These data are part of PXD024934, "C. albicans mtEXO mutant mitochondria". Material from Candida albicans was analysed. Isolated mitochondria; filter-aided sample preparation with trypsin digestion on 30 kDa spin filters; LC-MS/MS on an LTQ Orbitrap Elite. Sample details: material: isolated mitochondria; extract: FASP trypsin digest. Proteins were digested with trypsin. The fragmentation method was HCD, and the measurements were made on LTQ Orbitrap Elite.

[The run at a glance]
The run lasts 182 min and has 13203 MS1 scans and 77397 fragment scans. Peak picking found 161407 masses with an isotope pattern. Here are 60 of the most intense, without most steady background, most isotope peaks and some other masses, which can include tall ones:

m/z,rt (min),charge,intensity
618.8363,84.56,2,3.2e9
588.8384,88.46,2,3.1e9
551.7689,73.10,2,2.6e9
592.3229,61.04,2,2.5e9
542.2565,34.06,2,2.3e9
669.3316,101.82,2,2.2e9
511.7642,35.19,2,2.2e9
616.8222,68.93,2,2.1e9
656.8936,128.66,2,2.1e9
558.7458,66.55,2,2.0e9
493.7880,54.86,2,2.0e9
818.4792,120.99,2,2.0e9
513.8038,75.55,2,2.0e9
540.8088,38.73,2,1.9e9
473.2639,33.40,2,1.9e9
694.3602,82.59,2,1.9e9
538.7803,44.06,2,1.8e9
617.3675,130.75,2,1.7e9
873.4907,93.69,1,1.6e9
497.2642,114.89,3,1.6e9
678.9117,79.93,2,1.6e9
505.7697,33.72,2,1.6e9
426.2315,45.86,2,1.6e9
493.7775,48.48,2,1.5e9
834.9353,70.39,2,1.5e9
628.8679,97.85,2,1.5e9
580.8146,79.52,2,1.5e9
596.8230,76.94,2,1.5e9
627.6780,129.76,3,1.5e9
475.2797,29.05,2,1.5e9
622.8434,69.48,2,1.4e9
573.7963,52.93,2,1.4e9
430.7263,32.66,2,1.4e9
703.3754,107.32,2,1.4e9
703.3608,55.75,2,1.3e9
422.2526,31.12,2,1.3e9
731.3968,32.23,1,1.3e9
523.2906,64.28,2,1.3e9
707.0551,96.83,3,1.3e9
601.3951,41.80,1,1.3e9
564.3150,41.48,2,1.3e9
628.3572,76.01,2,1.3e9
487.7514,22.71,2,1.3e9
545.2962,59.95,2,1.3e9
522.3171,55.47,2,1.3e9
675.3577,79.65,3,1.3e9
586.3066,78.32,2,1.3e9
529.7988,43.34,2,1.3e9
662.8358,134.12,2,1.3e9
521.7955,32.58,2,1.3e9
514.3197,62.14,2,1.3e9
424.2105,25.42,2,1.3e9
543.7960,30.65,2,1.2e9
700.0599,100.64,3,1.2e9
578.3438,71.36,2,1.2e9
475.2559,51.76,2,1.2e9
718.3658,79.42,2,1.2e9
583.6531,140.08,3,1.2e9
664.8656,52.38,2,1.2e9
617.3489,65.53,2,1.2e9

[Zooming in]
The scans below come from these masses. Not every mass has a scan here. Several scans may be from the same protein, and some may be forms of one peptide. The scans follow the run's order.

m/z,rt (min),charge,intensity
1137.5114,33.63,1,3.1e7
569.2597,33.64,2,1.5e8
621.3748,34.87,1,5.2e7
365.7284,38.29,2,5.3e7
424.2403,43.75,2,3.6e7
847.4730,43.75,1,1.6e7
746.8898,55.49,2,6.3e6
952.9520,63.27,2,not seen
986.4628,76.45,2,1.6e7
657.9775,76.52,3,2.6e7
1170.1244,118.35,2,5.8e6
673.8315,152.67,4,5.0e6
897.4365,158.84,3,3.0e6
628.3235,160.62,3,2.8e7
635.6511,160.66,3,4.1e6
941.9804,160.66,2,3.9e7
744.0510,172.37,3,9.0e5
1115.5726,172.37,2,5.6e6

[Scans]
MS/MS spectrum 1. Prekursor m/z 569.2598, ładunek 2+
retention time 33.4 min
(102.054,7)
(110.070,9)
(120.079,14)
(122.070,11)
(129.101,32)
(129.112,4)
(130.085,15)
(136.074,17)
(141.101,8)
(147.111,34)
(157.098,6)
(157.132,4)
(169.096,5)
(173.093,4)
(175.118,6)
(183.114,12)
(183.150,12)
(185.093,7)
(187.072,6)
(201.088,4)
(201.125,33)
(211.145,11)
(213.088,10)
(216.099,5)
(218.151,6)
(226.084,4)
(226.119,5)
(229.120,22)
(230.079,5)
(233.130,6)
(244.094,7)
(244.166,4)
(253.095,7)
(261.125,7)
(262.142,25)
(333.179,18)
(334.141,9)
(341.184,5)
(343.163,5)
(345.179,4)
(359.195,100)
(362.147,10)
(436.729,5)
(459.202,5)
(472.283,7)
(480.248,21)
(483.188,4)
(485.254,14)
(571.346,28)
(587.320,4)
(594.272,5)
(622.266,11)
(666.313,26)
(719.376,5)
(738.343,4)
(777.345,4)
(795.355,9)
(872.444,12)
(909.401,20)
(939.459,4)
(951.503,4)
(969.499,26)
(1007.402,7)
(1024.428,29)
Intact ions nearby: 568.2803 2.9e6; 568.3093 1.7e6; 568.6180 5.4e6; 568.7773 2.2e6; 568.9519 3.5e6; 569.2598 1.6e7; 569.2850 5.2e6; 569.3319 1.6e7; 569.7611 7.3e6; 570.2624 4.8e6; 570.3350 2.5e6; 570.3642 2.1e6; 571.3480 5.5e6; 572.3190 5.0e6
Peak identities:
147.11: y1
262.14: y2
333.18: y3
480.25: y4
666.31: y6
795.36: y7
909.40: y8
1024.43: y9
229.12: b2
343.16: b3
130.09: y1-NH3
777.35: y7-H2O
1007.40: y9-NH3
201.13: a2
334.14: GEF internal
120.08: immonium F
Proposed sequence: IDNEGEFADK
Certainty: near certain
Next best: n/a

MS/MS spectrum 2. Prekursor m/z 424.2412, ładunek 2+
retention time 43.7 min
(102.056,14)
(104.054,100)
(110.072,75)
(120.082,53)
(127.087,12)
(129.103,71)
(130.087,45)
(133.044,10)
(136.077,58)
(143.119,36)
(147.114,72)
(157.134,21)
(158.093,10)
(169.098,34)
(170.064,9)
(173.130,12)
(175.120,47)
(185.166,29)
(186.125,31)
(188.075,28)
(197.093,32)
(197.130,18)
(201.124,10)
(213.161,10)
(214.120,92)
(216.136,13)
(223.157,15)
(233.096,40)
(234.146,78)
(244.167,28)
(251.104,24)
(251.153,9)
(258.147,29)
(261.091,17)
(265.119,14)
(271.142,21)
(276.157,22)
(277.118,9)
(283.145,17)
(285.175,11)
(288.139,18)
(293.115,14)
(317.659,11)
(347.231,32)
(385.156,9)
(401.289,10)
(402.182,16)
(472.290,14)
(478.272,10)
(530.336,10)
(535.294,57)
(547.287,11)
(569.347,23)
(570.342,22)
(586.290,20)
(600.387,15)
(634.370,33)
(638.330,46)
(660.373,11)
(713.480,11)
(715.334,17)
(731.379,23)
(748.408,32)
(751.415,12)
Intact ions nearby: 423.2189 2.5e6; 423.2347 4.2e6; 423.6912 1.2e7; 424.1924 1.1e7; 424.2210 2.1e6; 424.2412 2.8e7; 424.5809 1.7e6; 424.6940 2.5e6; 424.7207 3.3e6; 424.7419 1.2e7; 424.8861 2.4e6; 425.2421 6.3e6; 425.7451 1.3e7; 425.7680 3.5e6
Peak identities:
147.11: y1
234.15: y2
347.23: y3
478.27: y4
535.29: y5
748.41: y7
214.12: b2
129.10: y1-H2O
130.09: y1-NH3
216.14: y2-H2O
731.38: y7-NH3
197.09: b2-NH3
186.13: a2
271.14: NVG internal
288.14: VGM internal
402.18: NVGM internal
104.05: immonium M
Proposed sequence: VNVGMISK
Certainty: near certain
Next best: n/a

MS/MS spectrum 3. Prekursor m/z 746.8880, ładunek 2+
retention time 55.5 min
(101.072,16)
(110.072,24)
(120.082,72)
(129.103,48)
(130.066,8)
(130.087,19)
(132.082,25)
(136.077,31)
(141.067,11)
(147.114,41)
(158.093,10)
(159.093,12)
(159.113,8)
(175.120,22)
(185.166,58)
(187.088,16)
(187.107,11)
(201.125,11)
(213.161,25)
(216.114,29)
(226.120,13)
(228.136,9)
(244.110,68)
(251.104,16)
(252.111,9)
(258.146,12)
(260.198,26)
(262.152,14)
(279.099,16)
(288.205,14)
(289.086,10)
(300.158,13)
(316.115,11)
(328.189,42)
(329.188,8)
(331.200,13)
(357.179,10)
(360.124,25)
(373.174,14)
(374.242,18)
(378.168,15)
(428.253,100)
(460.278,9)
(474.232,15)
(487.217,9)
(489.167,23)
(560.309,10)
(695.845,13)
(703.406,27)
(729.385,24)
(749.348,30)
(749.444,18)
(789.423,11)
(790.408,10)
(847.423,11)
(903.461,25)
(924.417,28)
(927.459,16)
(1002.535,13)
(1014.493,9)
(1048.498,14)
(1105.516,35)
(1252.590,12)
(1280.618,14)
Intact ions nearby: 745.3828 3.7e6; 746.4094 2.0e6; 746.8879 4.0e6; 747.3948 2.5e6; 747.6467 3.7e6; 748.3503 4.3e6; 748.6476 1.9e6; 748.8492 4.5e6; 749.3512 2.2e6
Peak identities:
147.11: y1
374.24: y3
560.31: y5
789.42: y7
903.46: y8
1002.54: y9
1280.62: y11
213.16: b2
328.19: b3
129.10: y1-H2O
130.09: y1-NH3
258.15: y2-NH3
185.17: a2
378.17: VDY internal
101.07: immonium Q
136.08: immonium Y
Proposed sequence: LVDYVNTQADVQK
Certainty: near certain
Next best: n/a

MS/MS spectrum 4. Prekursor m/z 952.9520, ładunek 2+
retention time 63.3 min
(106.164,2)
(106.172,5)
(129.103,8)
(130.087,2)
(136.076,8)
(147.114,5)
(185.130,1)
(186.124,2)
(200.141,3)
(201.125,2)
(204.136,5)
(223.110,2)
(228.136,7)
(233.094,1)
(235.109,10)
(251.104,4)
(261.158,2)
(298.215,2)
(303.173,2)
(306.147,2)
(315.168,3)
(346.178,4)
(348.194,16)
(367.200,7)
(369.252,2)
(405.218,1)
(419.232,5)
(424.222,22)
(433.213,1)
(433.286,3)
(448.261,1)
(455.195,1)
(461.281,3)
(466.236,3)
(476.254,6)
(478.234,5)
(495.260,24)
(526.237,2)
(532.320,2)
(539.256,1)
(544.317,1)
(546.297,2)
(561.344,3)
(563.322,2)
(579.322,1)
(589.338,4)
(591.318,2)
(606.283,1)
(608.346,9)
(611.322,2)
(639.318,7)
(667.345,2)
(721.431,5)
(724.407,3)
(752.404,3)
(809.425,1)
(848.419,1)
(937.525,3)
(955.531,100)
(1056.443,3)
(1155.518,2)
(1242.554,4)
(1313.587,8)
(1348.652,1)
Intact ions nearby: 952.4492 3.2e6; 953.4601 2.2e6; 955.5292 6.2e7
Peak identities:
147.11: y1
261.16: y2
424.22: y3
539.26: y4
667.35: y5
1056.44: y8
1155.52: y9
1242.55: y10
1313.59: y11
251.10: b2
478.23: b4
591.32: b5
129.10: y1-H2O
130.09: y1-NH3
233.09: b2-H2O
346.18: b3-H2O
223.11: a2
563.32: a5
315.17: SIN internal
136.08: immonium Y
Proposed sequence: YSINIASVNC[+57.0215]DKDYNK with an M+1 precursor
Certainty: near certain
Next best: n/a

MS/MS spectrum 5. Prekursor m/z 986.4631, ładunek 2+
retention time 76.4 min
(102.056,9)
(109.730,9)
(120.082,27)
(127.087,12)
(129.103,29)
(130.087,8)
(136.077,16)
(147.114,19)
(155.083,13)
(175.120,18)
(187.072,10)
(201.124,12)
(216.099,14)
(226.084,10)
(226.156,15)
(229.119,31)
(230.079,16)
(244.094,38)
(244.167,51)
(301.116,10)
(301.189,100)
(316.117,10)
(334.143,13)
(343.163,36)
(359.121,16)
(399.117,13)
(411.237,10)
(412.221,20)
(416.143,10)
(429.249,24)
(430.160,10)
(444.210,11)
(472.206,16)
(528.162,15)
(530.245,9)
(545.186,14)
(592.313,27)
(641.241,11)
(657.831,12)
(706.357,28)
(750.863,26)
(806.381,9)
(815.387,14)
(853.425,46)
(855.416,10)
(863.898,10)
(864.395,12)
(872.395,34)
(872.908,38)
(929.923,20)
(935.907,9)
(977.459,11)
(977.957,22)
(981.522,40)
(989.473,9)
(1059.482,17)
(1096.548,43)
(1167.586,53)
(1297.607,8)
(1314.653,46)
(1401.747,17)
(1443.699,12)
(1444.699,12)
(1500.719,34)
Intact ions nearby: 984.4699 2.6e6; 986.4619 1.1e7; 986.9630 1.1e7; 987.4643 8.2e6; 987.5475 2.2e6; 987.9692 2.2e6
Relative to scan 1, this peptide measures about 834.41 Da heavier. Recurring here: scan 1's b2, b3 and y1. Shifted by that mass: that scan's y2 to 1096.55 (y9 here), y3 to 1167.59 (y10 here), y4 to 1314.65 (y11 here), y6 to 1500.72 (y13 here).
Peak identities:
147.11: y1
244.17: y2
301.19: y3
429.25: y4
592.31: y5
706.36: y6
853.43: y7
981.52: y8
1096.55: y9
1167.59: y10
1314.65: y11
657.83: y11^2+
1443.70: y12
1500.72: y13
750.86: y13^2+
815.39: y14^2+
929.92: y16^2+
229.12: b2
343.16: b3
472.21: b4
129.10: y1-H2O
130.09: y1-NH3
226.16: y2-H2O
411.24: y4-H2O
412.22: y4-NH3
806.38: y14-H2O^2+
863.90: y15-NH3^2+
641.24: b6-NH3
201.12: a2
444.21: a4
977.46: parent-H2O^2+
977.96: parent-NH3^2+
127.09: GP-CO internal
155.08: GP internal
187.07: EG internal
216.10: NE-CO internal
226.08: NE-H2O internal
230.08: DN internal
244.09: NE internal
301.12: NEG internal
316.12: EGE internal
334.14: GEF internal
359.12: DNE internal
416.14: DNEG internal
430.16: NEGE internal
102.06: immonium E
120.08: immonium F
136.08: immonium Y
864.40: y15-NH3^2+ isotope
1444.70: y12 isotope
Proposed sequence: IDNEGEFADKFNYQGPK
Certainty: near certain
Next best: n/a

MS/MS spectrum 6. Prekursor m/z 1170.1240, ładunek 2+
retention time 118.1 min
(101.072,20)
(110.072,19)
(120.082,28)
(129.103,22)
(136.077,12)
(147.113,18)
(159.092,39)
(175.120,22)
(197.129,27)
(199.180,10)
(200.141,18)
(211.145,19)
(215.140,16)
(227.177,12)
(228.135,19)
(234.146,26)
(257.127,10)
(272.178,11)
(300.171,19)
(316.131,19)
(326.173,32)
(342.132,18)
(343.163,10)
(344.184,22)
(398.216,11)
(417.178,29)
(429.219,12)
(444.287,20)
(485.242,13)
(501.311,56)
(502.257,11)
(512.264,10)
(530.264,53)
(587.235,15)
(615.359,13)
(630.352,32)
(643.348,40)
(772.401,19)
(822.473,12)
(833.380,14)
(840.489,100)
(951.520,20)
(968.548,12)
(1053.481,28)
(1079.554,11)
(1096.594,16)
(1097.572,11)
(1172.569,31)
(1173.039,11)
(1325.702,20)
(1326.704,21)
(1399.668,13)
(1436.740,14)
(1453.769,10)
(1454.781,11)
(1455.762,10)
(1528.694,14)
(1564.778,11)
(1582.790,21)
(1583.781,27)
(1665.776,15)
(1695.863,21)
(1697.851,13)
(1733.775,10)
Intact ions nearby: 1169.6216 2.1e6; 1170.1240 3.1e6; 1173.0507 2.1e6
Peak identities:
147.11: y1
234.15: y2
444.29: y4
501.31: y5
630.35: y6
840.49: y8
968.55: y9
1096.59: y10
1325.70: y12
1453.77: y13
1582.79: y14
215.14: b2
344.18: b3
530.26: b4
643.35: b5
129.10: y1-H2O
822.47: y8-H2O
951.52: y9-NH3
1436.74: y13-NH3
1564.78: y14-H2O
197.13: b2-H2O
326.17: b3-H2O
1097.57: b9-NH3
199.18: II-CO internal
211.15: PI internal
227.18: II internal
257.13: QQ internal
272.18: WI-CO internal
300.17: WI internal
316.13: EW internal
417.18: TEW internal
101.07: immonium Q
159.09: immonium W
1326.70: y12 isotope
1454.78: y13 isotope
1583.78: y14 isotope
Proposed sequence: ITEWIIEQTQQQPIEGPLSK with an M+1 precursor
Certainty: near certain
Next best: n/a

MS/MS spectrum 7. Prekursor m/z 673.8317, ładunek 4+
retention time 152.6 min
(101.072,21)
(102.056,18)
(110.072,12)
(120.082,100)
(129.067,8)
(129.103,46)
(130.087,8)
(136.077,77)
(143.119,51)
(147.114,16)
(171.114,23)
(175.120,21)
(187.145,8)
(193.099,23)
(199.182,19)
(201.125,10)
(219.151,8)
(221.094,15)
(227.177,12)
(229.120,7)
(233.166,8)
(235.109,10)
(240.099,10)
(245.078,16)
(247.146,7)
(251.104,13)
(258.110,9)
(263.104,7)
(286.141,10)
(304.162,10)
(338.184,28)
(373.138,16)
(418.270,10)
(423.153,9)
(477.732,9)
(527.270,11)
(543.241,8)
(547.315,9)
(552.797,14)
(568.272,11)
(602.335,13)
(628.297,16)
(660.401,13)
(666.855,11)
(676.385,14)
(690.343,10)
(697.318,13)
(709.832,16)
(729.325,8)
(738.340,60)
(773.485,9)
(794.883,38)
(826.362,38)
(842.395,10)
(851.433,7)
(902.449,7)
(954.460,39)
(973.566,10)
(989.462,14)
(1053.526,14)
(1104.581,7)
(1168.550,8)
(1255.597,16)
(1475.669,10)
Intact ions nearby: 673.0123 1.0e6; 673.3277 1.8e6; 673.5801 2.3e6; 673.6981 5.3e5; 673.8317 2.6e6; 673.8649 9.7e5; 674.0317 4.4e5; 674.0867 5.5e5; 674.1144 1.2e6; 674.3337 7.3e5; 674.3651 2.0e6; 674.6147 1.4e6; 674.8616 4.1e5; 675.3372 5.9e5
Peak identities:
175.12: y1
338.18: y2
568.27: y4
697.32: y5
826.36: y6
954.46: y7
477.73: y7^2+
1053.53: y8
527.27: y8^2+
1168.55: y9
1255.60: y10
628.30: y10^2+
709.83: y11^2+
1475.67: y12
738.34: y12^2+
794.88: y13^2+
851.43: y14^2+
171.11: b2
286.14: b3
543.24: b5
842.40: b8
989.46: b9
729.33: y12-H2O^2+
143.12: a2
193.10: GY-CO internal
199.18: II-CO internal
201.13: ID-CO internal
221.09: GY internal
227.18: II internal
229.12: ID internal
235.11: DF-CO internal
240.10: EQ-H2O internal
245.08: DE internal
251.10: YS internal
258.11: EQ internal
263.10: DF internal
373.14: DEQ internal
423.15: GYSD internal
101.07: immonium Q
102.06: immonium E
120.08: immonium F
136.08: immonium Y
Proposed sequence: GIDEQLADFIIGYSDVKEETEYR with an M+2 precursor
Certainty: near certain
Next best: n/a

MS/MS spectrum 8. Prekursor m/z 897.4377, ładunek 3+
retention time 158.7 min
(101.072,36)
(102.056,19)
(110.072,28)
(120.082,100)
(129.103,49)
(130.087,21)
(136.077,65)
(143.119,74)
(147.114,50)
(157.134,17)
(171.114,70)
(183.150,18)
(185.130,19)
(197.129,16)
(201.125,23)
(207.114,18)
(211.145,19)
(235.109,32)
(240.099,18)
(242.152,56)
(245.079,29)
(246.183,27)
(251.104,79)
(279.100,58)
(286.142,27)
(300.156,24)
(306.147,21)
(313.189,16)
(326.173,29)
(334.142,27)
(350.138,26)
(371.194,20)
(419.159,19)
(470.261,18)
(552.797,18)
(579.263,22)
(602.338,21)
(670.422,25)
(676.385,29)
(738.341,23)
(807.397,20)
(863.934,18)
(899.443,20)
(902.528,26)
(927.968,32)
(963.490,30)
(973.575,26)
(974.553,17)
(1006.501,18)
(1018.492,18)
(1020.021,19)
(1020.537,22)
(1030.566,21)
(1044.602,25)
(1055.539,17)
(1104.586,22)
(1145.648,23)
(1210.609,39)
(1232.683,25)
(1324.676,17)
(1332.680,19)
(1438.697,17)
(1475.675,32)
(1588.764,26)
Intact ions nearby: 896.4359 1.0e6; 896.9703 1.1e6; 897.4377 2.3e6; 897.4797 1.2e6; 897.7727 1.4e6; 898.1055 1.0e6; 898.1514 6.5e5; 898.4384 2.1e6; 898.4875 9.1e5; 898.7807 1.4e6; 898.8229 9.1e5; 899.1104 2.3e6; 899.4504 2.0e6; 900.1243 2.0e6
Peak identities:
1475.68: y12
738.34: y12^2+
1588.76: y13
171.11: b2
286.14: b3
143.12: a2
300.16: LAD internal
313.19: QLA internal
334.14: ADF internal
371.19: EQL internal
101.07: immonium Q
102.06: immonium E
120.08: immonium F
136.08: immonium Y
Proposed sequence: GIDEQLADFIIGYSDVKEETEYR
Certainty: toss-up
Next best: n/a

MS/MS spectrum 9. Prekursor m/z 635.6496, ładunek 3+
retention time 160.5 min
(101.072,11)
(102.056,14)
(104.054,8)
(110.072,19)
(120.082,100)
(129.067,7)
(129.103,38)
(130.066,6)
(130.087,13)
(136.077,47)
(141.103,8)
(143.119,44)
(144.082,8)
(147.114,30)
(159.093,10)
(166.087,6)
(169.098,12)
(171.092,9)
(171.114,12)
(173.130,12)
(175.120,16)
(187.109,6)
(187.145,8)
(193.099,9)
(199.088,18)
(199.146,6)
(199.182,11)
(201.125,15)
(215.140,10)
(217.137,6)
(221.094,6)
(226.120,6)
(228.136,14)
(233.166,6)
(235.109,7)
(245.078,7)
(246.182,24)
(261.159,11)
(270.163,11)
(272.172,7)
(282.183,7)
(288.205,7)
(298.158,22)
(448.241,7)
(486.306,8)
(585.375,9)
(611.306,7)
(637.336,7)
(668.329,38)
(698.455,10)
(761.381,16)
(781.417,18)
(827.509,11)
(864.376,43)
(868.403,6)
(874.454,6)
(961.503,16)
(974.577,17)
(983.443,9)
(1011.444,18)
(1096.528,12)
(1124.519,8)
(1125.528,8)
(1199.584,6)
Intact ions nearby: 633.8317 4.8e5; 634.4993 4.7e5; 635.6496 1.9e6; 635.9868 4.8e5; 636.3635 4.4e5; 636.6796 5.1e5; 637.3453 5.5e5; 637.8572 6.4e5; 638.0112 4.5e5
Peak identities:
147.11: y1
246.18: y2
448.24: y4
611.31: y5
668.33: y6
781.42: y7
171.11: b2
864.38: b8
1011.44: b9
1124.52: b10
129.10: y1-H2O
130.09: y1-NH3
143.12: a2
983.44: a9
1096.53: a10
193.10: GY-CO internal
221.09: GY internal
233.17: FI-CO internal
261.16: FI internal
101.07: immonium Q
120.08: immonium F
136.08: immonium Y
1125.53: b10 isotope
Proposed sequence: GIDEQLADFIIGYSDVK with a sodium ion in place of a proton (+21.982 Da) (unlocalised)
Certainty: very likely
Next best: n/a

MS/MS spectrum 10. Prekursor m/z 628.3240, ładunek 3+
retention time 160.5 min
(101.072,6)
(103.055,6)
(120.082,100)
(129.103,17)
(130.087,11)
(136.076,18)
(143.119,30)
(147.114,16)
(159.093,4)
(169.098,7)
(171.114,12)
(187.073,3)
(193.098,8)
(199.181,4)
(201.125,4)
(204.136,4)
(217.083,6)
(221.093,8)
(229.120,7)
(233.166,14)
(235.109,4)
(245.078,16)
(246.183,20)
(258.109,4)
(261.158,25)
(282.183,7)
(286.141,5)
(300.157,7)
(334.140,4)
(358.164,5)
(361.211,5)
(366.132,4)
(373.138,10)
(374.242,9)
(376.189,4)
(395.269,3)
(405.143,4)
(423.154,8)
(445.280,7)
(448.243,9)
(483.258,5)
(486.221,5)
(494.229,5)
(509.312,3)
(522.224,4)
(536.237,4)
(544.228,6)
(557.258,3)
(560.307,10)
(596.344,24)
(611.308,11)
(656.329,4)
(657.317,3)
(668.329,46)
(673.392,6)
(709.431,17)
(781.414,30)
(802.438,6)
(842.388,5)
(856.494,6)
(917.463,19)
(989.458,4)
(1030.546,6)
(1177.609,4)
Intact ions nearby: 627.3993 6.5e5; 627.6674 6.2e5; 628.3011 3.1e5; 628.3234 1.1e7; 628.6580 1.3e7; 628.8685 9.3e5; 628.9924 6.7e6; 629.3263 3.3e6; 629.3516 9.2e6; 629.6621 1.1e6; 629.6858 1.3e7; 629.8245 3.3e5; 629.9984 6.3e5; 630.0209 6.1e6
Compared with scan 9, this peptide measures about 21.98 Da lighter. Recurring here: that scan's b2, y1, y2, y4, y5, y6 and y7. Moved by the same mass: that scan's b8 to 842.39, b9 to 989.46.
Peak identities:
147.11: y1
246.18: y2
361.21: y3
448.24: y4
611.31: y5
668.33: y6
781.41: y7
171.11: b2
286.14: b3
656.33: b6
842.39: b8
989.46: b9
129.10: y1-H2O
130.09: y1-NH3
143.12: a2
187.07: AD internal
193.10: GY-CO internal
201.13: ID-CO internal
217.08: DE-CO internal
221.09: GY internal
229.12: ID internal
245.08: DE internal
258.11: EQ internal
300.16: LAD internal
334.14: ADF internal
358.16: IDE internal
366.13: YSD internal
373.14: DEQ internal
376.19: DFI internal
423.15: GYSD internal
486.22: IDEQ internal
101.07: immonium Q
120.08: immonium F
136.08: immonium Y
Proposed sequence: GIDEQLADFIIGYSDVK
Certainty: near certain
Next best: n/a

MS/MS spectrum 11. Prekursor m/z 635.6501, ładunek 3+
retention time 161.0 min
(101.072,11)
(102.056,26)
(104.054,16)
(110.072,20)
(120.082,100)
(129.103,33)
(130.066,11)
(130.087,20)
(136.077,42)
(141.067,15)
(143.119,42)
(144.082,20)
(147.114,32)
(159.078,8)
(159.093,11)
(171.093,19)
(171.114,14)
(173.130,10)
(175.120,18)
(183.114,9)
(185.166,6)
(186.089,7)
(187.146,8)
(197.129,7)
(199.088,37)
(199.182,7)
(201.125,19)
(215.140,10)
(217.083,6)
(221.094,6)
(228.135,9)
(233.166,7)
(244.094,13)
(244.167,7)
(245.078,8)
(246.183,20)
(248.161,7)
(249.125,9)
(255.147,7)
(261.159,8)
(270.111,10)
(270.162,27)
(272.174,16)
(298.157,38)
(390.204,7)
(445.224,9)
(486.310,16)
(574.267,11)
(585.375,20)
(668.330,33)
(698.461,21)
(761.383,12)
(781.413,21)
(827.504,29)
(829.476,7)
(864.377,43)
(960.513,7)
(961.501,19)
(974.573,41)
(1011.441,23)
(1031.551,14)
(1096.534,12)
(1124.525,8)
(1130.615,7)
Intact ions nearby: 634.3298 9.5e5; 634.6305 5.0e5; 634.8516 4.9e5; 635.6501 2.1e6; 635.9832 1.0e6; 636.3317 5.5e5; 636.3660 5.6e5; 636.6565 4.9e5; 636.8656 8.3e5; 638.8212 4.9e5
Peak identities:
147.11: y1
246.18: y2
668.33: y6
781.41: y7
171.11: b2
864.38: b8
1011.44: b9
1124.53: b10
129.10: y1-H2O
130.09: y1-NH3
143.12: a2
1096.53: a10
101.07: immonium Q
102.06: immonium E
120.08: immonium F
136.08: immonium Y
Proposed sequence: GIDEQLADFIIGYSDVK plus a sodium ion in place of a proton (+21.982 Da), site not determined
Certainty: toss-up
Next best: n/a

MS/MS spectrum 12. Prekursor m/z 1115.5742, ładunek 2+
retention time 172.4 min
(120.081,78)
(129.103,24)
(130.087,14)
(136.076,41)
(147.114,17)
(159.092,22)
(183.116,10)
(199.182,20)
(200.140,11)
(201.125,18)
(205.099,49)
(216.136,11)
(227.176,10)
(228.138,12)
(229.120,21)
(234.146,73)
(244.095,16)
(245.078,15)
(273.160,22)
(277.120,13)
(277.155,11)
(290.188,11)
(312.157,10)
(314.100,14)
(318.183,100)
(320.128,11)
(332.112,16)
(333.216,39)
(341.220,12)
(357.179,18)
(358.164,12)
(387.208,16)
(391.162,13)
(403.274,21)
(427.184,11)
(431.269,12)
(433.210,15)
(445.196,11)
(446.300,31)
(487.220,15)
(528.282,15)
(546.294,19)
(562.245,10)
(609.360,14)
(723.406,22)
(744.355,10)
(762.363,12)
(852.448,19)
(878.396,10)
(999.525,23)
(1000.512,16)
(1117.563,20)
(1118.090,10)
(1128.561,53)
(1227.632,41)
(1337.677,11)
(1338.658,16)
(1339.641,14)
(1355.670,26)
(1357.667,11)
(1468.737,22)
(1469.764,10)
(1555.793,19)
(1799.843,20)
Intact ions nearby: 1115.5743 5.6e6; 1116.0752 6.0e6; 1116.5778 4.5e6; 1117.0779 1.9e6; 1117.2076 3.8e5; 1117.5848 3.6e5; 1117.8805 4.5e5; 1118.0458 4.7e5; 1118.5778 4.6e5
Peak identities:
147.11: y1
234.15: y2
333.22: y3
446.30: y4
609.36: y5
723.41: y6
852.45: y7
999.53: y8
1128.56: y9
1227.63: y10
1355.67: y11
1555.79: y13
1799.84: y15
205.10: b2
318.18: b3
431.27: b4
546.29: b5
762.36: b7
129.10: y1-H2O
130.09: y1-NH3
216.14: y2-H2O
1337.68: y11-H2O
1338.66: y11-NH3
528.28: b5-H2O
744.36: b7-H2O
290.19: a3
403.27: a4
183.12: SL-H2O internal
199.18: LL-CO internal
201.13: SL internal
227.18: LL internal
229.12: LD internal
244.10: EN internal
245.08: DE internal
277.12: EF internal
277.16: YL internal
314.10: DES-H2O internal
332.11: DES internal
341.22: LQV internal
357.18: QVE internal
358.16: LDE internal
391.16: FEN internal
445.20: LDES internal
120.08: immonium F
136.08: immonium Y
Proposed sequence: FGLLDESLQVEFENYLVSK
Certainty: near certain
Next best: n/a

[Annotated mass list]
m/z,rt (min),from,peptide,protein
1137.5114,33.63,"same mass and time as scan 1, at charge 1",IDNEGEFADK,MAM33
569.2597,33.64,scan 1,IDNEGEFADK,MAM33
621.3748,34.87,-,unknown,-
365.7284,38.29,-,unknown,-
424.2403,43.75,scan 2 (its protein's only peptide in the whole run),VNVGMISK,Protein disulfide isomerase (A0A1D8PNX4) (rests on one peptide)
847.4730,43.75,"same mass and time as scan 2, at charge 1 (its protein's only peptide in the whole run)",VNVGMISK,Protein disulfide isomerase (A0A1D8PNX4) (rests on one peptide)
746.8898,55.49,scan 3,LVDYVNTQADVQK,MAM33
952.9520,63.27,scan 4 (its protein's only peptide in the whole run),YSINIASVNC[+57.0215]DKDYNK with an M+1 precursor,Protein disulfide isomerase (A0A1D8PNX4) (rests on one peptide)
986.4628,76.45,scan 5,IDNEGEFADKFNYQGPK,MAM33
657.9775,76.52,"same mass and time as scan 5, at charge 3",IDNEGEFADKFNYQGPK,MAM33
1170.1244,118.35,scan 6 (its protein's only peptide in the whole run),ITEWIIEQTQQQPIEGPLSK with an M+1 precursor,Protein disulfide isomerase (A0A1D8PNX4) (rests on one peptide)
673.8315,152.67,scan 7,GIDEQLADFIIGYSDVKEETEYR with an M+2 precursor,MAM33
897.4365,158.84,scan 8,GIDEQLADFIIGYSDVKEETEYR (uncertain),"MAM33, if the peptide is right"
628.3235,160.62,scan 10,GIDEQLADFIIGYSDVK,MAM33
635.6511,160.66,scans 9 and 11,"GIDEQLADFIIGYSDVK and a sodium ion in place of a proton (+21.982 Da), position not fixed by the fragments",MAM33
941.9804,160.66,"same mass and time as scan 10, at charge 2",GIDEQLADFIIGYSDVK,MAM33
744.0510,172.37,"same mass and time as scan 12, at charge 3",FGLLDESLQVEFENYLVSK,MAM33
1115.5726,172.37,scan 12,FGLLDESLQVEFENYLVSK,MAM33

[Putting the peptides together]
- Scans 1, 3, 5, 7, 9, 10 and 12: 6 peptides of Mam33p (MAM33, A0A1D8PRG4). These scans cover residues 178-190 and 195-253 of its 264 residues. Scans 8 and 11 may belong here too.
- Scans 2, 4 and 6: 3 peptides of Protein disulfide isomerase (CAALFM_C504340WA, A0A1D8PNX4). These scans cover residues 82-97, 202-209 and 259-278 of its 299 residues.